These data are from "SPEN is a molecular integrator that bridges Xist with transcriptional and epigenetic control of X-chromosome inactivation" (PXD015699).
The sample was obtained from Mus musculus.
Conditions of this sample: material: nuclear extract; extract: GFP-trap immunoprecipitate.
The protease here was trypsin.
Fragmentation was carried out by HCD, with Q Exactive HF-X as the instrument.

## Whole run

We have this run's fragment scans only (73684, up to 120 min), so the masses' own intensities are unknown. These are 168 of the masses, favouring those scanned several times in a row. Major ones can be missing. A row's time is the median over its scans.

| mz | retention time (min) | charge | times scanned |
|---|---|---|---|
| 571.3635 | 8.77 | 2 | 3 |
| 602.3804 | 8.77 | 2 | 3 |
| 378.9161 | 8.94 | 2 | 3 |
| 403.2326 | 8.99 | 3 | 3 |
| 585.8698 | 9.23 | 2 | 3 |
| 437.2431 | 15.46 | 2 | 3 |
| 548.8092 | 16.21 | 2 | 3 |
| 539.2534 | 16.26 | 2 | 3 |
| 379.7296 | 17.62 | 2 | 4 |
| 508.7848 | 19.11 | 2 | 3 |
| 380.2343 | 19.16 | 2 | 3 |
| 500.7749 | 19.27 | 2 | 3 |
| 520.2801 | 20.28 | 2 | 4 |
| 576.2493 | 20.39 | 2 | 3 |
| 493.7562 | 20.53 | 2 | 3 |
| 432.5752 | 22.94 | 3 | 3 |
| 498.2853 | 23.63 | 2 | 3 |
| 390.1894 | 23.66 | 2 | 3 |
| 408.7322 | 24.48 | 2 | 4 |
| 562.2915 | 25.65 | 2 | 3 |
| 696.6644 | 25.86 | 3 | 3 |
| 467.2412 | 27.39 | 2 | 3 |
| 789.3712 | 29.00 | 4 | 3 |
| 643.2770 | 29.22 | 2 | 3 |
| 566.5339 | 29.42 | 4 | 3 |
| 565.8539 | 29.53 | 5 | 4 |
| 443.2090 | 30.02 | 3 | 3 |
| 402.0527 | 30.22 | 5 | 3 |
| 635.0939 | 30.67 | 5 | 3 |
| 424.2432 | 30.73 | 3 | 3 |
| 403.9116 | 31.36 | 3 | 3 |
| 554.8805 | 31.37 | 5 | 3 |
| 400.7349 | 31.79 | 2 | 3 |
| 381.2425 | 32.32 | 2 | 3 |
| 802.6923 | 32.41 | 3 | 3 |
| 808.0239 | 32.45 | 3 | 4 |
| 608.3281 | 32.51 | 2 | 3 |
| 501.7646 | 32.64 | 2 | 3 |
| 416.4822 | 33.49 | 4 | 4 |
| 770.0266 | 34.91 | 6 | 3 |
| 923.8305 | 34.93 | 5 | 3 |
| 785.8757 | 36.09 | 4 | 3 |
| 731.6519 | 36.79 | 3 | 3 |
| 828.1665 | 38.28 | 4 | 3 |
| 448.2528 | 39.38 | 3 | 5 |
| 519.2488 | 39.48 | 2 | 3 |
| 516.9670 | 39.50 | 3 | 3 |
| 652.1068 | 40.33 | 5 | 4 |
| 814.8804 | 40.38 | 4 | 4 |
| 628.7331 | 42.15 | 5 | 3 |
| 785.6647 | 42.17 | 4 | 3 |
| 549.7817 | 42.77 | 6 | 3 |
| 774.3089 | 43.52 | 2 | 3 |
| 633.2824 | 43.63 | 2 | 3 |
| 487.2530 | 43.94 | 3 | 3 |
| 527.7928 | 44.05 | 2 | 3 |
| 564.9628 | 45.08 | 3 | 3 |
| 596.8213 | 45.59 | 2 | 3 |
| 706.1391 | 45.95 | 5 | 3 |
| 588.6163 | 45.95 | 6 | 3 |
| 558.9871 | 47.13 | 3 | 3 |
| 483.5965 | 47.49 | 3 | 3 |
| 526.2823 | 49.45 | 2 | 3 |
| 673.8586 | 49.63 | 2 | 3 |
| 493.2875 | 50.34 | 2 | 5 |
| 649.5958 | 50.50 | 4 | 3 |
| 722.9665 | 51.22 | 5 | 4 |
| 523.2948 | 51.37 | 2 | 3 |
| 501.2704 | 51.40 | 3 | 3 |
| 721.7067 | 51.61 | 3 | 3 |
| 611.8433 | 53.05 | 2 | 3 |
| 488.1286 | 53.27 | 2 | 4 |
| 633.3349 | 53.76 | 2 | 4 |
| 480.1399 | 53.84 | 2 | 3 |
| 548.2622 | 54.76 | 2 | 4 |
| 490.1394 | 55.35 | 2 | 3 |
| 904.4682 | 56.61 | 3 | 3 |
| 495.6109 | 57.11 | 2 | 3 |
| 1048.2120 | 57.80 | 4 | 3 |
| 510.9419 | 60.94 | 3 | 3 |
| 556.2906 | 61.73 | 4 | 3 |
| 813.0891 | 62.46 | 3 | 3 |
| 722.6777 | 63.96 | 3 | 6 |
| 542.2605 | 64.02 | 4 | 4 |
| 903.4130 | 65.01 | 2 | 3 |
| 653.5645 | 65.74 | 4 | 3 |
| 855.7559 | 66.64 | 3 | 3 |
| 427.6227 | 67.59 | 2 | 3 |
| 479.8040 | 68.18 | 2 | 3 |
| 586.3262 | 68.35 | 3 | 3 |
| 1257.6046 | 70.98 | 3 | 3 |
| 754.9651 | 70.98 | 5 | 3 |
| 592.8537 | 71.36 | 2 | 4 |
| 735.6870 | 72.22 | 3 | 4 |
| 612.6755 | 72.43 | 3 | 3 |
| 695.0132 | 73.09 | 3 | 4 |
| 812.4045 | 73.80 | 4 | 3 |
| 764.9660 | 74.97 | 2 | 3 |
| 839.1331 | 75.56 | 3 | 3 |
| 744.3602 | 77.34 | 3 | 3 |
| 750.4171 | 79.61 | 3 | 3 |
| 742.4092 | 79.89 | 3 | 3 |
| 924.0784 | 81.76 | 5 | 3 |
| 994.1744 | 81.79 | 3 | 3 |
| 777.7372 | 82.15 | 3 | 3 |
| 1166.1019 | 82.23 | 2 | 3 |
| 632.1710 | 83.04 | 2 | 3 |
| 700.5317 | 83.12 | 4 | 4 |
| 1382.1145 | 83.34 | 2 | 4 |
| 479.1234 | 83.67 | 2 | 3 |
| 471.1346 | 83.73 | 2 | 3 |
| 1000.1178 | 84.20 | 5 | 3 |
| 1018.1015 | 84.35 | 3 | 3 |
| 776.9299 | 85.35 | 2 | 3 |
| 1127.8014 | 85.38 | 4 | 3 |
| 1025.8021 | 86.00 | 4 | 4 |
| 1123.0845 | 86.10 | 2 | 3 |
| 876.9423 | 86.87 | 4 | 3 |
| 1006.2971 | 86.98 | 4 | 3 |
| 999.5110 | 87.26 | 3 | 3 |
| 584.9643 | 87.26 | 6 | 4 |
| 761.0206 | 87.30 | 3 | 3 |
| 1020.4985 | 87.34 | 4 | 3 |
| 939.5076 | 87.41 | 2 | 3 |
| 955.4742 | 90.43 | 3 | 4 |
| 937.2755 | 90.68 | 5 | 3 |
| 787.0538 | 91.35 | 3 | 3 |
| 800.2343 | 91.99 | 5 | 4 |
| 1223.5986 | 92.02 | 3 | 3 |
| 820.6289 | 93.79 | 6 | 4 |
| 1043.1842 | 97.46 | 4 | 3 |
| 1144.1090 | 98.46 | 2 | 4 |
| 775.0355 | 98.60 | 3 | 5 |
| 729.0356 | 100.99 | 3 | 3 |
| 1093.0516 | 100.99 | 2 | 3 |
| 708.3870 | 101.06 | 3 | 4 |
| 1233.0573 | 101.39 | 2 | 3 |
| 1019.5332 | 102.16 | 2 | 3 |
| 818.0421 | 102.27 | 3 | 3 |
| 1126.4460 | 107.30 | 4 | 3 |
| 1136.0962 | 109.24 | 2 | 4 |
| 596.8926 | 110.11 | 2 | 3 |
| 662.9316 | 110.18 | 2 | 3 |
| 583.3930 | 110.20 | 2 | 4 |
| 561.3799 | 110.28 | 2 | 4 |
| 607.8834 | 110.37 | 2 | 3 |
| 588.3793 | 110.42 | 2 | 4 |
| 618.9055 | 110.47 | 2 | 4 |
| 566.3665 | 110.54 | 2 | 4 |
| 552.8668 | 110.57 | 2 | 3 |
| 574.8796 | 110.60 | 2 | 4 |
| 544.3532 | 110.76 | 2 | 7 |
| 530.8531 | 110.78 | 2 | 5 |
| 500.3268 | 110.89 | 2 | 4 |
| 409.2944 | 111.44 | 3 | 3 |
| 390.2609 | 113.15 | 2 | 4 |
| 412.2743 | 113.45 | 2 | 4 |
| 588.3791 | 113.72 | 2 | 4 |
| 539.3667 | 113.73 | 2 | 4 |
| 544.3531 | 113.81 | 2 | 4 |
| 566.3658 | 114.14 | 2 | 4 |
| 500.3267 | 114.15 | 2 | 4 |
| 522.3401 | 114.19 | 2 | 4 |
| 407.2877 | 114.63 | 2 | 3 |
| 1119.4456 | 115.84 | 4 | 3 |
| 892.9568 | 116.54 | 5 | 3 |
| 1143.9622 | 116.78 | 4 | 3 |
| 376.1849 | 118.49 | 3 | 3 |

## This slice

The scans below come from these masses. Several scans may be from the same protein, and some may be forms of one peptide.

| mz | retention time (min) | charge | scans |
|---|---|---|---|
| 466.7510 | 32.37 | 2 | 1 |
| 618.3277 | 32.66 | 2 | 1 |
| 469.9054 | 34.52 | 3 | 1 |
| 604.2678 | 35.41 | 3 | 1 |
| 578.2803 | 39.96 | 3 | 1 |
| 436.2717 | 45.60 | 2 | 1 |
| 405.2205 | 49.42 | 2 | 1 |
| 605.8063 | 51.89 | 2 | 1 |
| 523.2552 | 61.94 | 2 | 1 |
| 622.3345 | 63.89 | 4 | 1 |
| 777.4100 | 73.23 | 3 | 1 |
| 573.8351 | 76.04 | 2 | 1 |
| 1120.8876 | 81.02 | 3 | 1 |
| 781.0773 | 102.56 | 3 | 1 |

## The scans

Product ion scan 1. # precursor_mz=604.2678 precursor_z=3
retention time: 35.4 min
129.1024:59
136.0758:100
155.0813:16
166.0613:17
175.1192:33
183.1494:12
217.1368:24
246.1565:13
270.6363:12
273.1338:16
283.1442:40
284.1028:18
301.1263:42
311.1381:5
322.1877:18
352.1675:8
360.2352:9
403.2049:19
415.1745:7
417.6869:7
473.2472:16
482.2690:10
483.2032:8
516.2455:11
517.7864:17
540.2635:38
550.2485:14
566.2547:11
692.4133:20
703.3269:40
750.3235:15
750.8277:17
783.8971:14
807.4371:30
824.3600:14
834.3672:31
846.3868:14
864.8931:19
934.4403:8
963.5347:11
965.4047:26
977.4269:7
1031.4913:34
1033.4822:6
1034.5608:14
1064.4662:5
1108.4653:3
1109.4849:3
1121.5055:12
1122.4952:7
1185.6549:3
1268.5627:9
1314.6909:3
Call: YHNQFGVMMYHNNR
Match probability: 99%
Interpreted peaks: 136.08 -> imm. Y; 301.13 -> b(2); 703.33 -> y(5); 540.26 -> y(4); 175.12 -> y(1); 834.37 -> y(6); 965.40 -> y(7); 403.20 -> y(3); 273.13 -> a(2); 846.39 -> b(7); 824.36 -> y(13)^2; 1121.51 -> y(9); 270.64 -> y(4)^2; 1268.56 -> y(10); 483.20 -> y(7)^2; 352.17 -> y(5)^2; 415.17 -> b(3); 417.69 -> y(6)^2; 977.43 -> b(8); 1064.47 -> y(8); 1108.47 -> b(9)

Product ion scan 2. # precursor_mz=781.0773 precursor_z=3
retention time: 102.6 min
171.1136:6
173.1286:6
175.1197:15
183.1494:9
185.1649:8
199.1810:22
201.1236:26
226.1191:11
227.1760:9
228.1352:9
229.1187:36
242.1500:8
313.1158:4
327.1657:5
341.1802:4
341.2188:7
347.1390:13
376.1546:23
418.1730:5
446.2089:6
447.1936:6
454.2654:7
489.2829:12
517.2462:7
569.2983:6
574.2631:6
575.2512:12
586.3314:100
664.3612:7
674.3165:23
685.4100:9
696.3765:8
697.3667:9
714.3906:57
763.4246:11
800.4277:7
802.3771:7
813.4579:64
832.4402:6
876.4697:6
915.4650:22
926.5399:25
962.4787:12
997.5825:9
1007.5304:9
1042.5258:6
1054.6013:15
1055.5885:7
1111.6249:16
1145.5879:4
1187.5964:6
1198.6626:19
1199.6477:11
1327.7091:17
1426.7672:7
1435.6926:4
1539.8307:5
Call: unidentified

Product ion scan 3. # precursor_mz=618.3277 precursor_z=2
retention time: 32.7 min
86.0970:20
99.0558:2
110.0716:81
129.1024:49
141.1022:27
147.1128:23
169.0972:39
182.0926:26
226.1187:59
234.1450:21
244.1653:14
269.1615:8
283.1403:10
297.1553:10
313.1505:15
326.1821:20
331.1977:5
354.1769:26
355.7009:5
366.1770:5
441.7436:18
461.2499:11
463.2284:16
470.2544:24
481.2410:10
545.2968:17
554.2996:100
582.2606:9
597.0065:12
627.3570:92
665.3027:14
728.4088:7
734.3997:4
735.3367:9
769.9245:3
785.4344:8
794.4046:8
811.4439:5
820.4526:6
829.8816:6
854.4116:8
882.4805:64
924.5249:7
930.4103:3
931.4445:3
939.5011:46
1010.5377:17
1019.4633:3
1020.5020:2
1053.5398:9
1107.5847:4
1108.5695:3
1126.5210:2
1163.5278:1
Call: GAPAGPGTPGGGLAR
Match probability: 99%
Interpreted peaks: 554.30 -> y(13)^2; 627.36 -> y(7); 882.48 -> y(10); 226.12 -> b(3); 939.50 -> y(11); 169.10 -> AP internal; 141.10 -> AP-28 internal; 354.18 -> b(5); 470.25 -> y(11)^2; 326.18 -> a(5); 86.10 -> imm. L/I; 441.74 -> y(10)^2; 1010.54 -> y(12); 545.30 -> y(13)-18^2; 313.15 -> GPGT internal; 461.25 -> y(11)-18^2; 283.14 -> AGPG internal; 481.24 -> PAGPGT internal; 297.16 -> b(4); 269.16 -> a(4); 785.43 -> y(9); 728.41 -> y(8); 355.70 -> y(8)-18^2; 1107.58 -> y(13)

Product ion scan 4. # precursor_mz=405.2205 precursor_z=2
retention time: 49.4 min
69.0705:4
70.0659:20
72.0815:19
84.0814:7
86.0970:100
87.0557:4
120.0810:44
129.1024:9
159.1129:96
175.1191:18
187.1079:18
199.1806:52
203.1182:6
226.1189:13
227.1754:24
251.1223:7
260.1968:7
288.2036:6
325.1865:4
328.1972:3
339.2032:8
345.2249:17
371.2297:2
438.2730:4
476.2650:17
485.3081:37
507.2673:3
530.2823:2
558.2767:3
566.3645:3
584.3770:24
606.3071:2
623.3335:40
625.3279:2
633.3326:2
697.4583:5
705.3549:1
Call: SVFMGLR
Match probability: 99%
Interpreted peaks: 86.10 -> imm. L/I; 159.11 -> a(2); 120.08 -> imm. F; 623.33 -> y(5); 72.08 -> imm. V; 187.11 -> b(2); 175.12 -> y(1); 345.22 -> y(3); 476.27 -> y(4); 288.20 -> y(2); 328.20 -> y(3)-17; 606.31 -> y(5)-17

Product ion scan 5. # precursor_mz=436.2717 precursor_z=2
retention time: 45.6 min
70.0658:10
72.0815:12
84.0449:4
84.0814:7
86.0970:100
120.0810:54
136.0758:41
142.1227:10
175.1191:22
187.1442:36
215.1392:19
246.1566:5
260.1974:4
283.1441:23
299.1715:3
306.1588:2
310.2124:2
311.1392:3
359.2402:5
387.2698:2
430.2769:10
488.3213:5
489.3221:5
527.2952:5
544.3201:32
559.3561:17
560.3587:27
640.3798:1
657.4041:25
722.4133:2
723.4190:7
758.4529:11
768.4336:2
Call: LTINALAR
Match probability: 99%
Interpreted peaks: 86.10 -> imm. L/I; 187.14 -> a(2); 544.32 -> y(5); 657.40 -> y(6); 175.12 -> y(1); 215.14 -> b(2); 758.45 -> y(7); 430.28 -> y(4); 527.30 -> y(5)-17; 246.16 -> y(2); 359.24 -> y(3); 299.17 -> INA internal; 310.21 -> b(3)-18; 640.38 -> y(6)-17

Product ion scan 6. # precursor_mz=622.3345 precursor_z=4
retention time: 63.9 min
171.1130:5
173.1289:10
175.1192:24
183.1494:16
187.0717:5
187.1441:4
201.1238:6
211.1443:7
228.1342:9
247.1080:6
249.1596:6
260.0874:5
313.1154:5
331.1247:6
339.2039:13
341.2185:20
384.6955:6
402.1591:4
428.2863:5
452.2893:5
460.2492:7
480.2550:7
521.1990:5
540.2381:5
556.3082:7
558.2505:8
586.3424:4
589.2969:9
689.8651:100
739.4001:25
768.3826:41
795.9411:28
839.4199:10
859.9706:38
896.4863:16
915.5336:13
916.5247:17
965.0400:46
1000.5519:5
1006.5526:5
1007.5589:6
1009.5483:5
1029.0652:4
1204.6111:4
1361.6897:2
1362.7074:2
Call: GVADSGAPIQLVPFNREEFVGKR
Match probability: 90%
Interpreted peaks: 689.87 -> y(11)^2; 965.04 -> y(16)^2; 768.38 -> b(9); 859.97 -> y(14)^2; 795.94 -> y(13)^2; 739.40 -> y(12)^2; 175.12 -> y(1); 341.22 -> QLV internal; 916.52 -> y(15)^2; 183.15 -> PI-28 internal; 339.20 -> PIQ internal; 228.13 -> b(3); 558.25 -> b(7); 460.25 -> y(11)^3; 211.14 -> PI internal; 331.12 -> ADSG internal; 540.24 -> b(7)-18; 452.29 -> PIQL internal; 171.11 -> VA internal; 260.09 -> DSG internal; 187.07 -> AD internal; 1000.55 -> y(17)^2; 1029.07 -> y(18)^2; 1361.69 -> y(11)-17

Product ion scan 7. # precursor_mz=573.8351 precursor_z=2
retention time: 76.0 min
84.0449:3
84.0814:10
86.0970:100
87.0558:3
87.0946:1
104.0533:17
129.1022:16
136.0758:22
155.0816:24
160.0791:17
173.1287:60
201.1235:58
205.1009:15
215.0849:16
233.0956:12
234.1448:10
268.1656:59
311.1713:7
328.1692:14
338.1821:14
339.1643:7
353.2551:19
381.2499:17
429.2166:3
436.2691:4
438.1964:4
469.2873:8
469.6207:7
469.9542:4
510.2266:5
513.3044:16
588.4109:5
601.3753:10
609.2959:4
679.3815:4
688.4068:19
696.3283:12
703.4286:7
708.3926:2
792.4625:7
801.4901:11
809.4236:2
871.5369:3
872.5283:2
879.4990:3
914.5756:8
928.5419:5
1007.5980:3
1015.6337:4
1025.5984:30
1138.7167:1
Call: MTLISPLMLK
Match probability: 99%
Interpreted peaks: 86.10 -> imm. L/I; 688.41 -> y(6); 104.05 -> imm. M; 129.10 -> y(1)-18; 215.08 -> b(2)-18; 205.10 -> a(2); 328.17 -> b(3)-18; 233.10 -> b(2); 801.49 -> y(7); 601.38 -> y(5); 84.08 -> imm. K-17; 914.58 -> y(8); 429.22 -> SPLM internal

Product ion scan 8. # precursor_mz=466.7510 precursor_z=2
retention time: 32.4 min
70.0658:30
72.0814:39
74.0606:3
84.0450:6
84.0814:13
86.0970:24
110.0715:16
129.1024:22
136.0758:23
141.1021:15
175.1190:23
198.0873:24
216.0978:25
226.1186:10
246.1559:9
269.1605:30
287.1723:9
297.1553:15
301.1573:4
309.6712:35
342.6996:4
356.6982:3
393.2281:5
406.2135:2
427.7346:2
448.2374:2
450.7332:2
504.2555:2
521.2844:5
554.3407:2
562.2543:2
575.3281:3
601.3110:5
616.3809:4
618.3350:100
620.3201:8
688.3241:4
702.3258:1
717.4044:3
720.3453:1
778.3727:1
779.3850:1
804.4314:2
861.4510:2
Call: AGSVPQAFR
Match probability: 98%
Interpreted peaks: 618.34 -> y(5); 72.08 -> imm. V; 309.67 -> y(5)^2; 70.07 -> imm. P; 216.10 -> b(3); 198.09 -> b(3)-18; 175.12 -> y(1); 297.16 -> b(4)-18; 226.12 -> PQ internal; 84.05 -> imm. Q-17; 393.23 -> y(3); 601.31 -> y(5)-17; 521.28 -> y(4); 301.16 -> y(5)-17^2; 717.40 -> y(6); 861.45 -> y(8); 804.43 -> y(7); 504.26 -> y(4)-17

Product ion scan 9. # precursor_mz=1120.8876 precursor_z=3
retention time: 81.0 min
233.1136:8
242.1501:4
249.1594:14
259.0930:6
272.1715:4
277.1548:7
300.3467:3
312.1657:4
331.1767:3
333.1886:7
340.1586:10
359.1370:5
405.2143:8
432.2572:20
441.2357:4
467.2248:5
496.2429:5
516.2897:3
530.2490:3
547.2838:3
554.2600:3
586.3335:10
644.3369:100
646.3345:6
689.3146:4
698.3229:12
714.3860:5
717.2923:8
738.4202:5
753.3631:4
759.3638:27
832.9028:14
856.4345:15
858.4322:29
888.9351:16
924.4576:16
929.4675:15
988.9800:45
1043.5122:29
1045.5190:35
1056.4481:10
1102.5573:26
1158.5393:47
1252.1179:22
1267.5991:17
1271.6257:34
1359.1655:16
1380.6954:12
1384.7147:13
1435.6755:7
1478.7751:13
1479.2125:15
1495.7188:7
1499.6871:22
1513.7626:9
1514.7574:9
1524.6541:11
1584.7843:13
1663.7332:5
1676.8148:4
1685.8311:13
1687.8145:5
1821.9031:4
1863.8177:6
Call: YLQSNSSSHTRPFSAIAELLDNAVDPDVSAR
Match probability: 99%
Interpreted peaks: 644.34 -> y(6); 1158.54 -> y(11); 988.98 -> b(18)^2; 1045.52 -> b(19)^2; 1271.63 -> y(12); 1043.51 -> y(10); 858.43 -> y(8); 759.36 -> y(7); 1252.12 -> b(23)^2; 432.26 -> y(4); 1359.17 -> b(25)^2; 888.94 -> b(16)^2; 924.46 -> b(17)^2; 929.47 -> y(9); 249.16 -> a(2); 1584.78 -> y(15); 1384.71 -> y(13); 1514.76 -> y(14) M+1; 1513.76 -> y(14); 405.21 -> b(3); 333.19 -> y(3); 277.15 -> b(2); 242.15 -> LQ internal; 753.36 -> b(13)^2; 547.28 -> y(5)

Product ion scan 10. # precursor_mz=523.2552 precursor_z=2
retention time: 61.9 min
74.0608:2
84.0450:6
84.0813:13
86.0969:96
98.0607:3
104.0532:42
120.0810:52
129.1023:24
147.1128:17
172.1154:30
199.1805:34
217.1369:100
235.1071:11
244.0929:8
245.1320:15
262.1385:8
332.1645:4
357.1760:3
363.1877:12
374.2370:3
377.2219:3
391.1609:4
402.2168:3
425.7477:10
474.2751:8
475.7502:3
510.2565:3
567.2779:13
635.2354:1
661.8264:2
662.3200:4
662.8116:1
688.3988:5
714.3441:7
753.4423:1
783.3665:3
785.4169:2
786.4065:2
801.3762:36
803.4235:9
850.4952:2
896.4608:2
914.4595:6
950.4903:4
Call: MLSFGFTDK
Match probability: 99%
Interpreted peaks: 217.14 -> a(2); 86.10 -> imm. L/I; 120.08 -> imm. F; 104.05 -> imm. M; 801.38 -> y(7); 129.10 -> y(1)-18; 147.11 -> y(1); 245.13 -> b(2); 84.08 -> imm. K-17; 567.28 -> y(5); 363.19 -> y(3); 235.11 -> SF internal; 262.14 -> y(2); 714.34 -> y(6); 914.46 -> y(8); 332.16 -> b(3); 510.26 -> y(4); 783.37 -> y(7)-18; 74.06 -> imm. T

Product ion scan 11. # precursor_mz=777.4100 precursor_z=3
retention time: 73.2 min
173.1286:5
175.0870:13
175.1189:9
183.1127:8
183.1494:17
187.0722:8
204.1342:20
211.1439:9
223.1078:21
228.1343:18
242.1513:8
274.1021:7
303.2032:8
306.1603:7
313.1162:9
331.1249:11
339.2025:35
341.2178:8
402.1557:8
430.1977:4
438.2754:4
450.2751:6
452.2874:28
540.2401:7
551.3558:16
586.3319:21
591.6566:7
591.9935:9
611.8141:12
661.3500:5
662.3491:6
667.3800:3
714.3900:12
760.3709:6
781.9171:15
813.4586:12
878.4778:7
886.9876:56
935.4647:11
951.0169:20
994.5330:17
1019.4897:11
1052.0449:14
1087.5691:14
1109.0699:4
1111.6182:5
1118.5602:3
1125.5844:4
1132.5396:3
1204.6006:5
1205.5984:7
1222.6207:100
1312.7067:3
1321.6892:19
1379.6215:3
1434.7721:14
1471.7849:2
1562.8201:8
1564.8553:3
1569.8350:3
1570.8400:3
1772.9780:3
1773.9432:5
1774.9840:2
Against scan 6, this peptide measures about 156.10 Da lighter. Shared peaks include that scan's b(3). Moved by the same mass, divided by the ion's charge: that scan's y(11)^2 to 611.81 (y(10)^2 here), y(12)^2 to 661.35 (y(11)^2 here), y(14)^2 to 781.92 (y(13)^2 here), y(16)^2 to 886.99 (y(15)^2 here), y(18)^2 to 951.02 (y(17)^2 here).
Call: GVADSGAPIQLVPFNREEFVGK
Match probability: 99%
Interpreted peaks: 1222.62 -> y(10); 886.99 -> y(15)^2; 339.20 -> PIQ internal; 452.29 -> PIQL internal; 204.13 -> y(2); 951.02 -> y(17)^2; 1321.69 -> y(11); 228.13 -> b(3); 183.15 -> PI-28 internal; 994.53 -> y(18)^2; 551.36 -> PIQLV internal; 781.92 -> y(13)^2; 1434.77 -> y(12); 1052.04 -> y(19)^2; 1087.57 -> y(20)^2; 611.81 -> y(10)^2; 331.12 -> ADSG internal; 211.14 -> PI internal; 303.20 -> y(3); 341.22 -> QLV internal; 1562.82 -> y(13); 187.07 -> AD internal; 242.15 -> IQ internal; 878.48 -> y(15)-17^2; 274.10 -> ADS internal; 540.24 -> b(7)-18; 1205.60 -> y(10)-17; 450.28 -> y(4); 1204.60 -> y(10)-18; 661.35 -> y(11)^2; 430.20 -> b(5); 1772.98 -> y(15)

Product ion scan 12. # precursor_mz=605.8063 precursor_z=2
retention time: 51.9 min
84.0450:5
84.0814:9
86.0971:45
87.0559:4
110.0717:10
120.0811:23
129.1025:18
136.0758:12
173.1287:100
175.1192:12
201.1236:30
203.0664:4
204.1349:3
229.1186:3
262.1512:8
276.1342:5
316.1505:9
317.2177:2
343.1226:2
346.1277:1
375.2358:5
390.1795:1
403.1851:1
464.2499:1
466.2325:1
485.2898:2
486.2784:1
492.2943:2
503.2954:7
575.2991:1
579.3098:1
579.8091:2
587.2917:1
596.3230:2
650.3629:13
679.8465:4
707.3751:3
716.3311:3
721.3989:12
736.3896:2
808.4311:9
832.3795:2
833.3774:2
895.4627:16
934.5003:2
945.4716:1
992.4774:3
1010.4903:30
Call: SLDSSAFQISR
Match probability: 99%
Interpreted peaks: 173.13 -> a(2); 86.10 -> imm. L/I; 201.12 -> b(2); 1010.49 -> y(9); 120.08 -> imm. F; 895.46 -> y(8); 650.36 -> y(5); 175.12 -> y(1); 721.40 -> y(6); 316.15 -> b(3); 808.43 -> y(7); 262.15 -> y(2); 503.30 -> y(4); 84.05 -> imm. Q-17; 375.24 -> y(3); 203.07 -> DS internal; 229.12 -> LD internal; 992.48 -> y(9)-18; 403.19 -> b(4)
Probably co-isolated: FQNIAGLSTMK, charge 2, m/z 605.32; its peaks: 276.13 -> b(2); 390.18 -> b(3); 466.23 -> y(4); 707.38 -> y(7); 934.50 -> y(9)

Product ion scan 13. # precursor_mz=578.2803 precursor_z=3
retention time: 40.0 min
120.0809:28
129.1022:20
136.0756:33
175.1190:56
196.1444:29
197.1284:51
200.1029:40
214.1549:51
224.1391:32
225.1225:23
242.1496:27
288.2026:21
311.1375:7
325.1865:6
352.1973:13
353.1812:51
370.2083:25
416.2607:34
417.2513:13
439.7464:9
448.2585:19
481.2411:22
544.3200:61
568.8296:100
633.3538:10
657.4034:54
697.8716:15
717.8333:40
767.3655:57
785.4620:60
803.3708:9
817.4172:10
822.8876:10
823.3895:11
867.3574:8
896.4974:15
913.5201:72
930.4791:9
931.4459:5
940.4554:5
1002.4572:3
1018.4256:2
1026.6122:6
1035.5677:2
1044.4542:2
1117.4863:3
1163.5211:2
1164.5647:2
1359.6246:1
Call: AQVSFRNPEGDDLER
Match probability: 90%
Interpreted peaks: 767.37 -> y(13)^2; 175.12 -> y(1); 200.10 -> b(2); 717.83 -> y(12)^2; 120.08 -> imm. F; 417.25 -> y(3); 823.39 -> y(14)-17^2 M+1; 822.89 -> y(14)-17^2; 1044.45 -> y(9)
Probably co-isolated: QLQQLQQLR, charge 2, m/z 577.84; its peaks: 242.15 -> b(2); 288.20 -> y(2); 370.21 -> b(3); 416.26 -> y(3); 544.32 -> y(4); 657.40 -> y(5); 785.46 -> y(6); 913.52 -> y(7)

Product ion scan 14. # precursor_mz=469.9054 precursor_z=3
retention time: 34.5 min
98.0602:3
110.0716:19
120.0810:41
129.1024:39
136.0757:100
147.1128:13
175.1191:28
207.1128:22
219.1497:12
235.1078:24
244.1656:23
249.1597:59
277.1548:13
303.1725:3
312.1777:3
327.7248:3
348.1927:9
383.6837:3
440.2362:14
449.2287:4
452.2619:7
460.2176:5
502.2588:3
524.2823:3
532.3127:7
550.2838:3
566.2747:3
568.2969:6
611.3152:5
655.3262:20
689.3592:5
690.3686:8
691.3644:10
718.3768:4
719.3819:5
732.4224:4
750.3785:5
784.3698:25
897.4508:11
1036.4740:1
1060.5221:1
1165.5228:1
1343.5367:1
Call: YIAYIESQGAHR
Match probability: 99%
Interpreted peaks: 136.08 -> imm. Y; 249.16 -> a(2); 175.12 -> y(1); 784.37 -> y(7); 235.11 -> AY internal; 207.11 -> AY-28 internal; 655.33 -> y(6); 110.07 -> imm. H; 440.24 -> y(4); 277.15 -> b(2); 897.45 -> y(8); 348.19 -> b(3); 568.30 -> y(5); 449.23 -> y(8)^2; 383.68 -> y(7)-18^2; 312.18 -> y(2); 566.27 -> y(10)^2; 1060.52 -> y(9)

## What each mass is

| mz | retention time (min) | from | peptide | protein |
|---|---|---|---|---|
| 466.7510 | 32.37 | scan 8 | AGSVPQAFR | Morc4 |
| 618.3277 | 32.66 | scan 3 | GAPAGPGTPGGGLAR | Morc4 |
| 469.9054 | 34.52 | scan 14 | YIAYIESQGAHR | Kdm4a |
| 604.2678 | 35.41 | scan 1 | YHNQFGVMMYHNNR | Morc4 |
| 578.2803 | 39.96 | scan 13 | AQVSFRNPEGDDLER | Morc4 |
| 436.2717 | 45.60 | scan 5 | LTINALAR | Morc4 |
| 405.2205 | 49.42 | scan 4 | SVFMGLR | Rfx2 (or a close relative) |
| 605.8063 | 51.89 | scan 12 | SLDSSAFQISR | Morc4 |
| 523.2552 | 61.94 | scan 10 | MLSFGFTDK | Morc4 |
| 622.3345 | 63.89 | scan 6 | GVADSGAPIQLVPFNREEFVGKR | Morc4 |
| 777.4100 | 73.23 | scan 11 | GVADSGAPIQLVPFNREEFVGK | Morc4 |
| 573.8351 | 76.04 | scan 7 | MTLISPLMLK | Kdm4a |
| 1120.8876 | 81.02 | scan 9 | YLQSNSSSHTRPFSAIAELLDNAVDPDVSAR | Morc4 |
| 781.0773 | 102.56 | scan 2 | no label | - |

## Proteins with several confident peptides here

- Scans 1, 3, 5, 6, 8, 9, 10, 11, 12 and 13: 10 peptides of MORC family CW-type zinc finger protein 4 (Morc4, Q8BMD7). These scans cover residues 6-29, 39-69, 101-109, 326-339, 387-394, 547-557, 694-716 and 864-878 of its 928 residues.
- Scans 7 and 14: 2 peptides of Lysine-specific demethylase 4A (Kdm4a, Q8BW72). These scans cover residues 30-41 and 242-251 of its 1064 residues.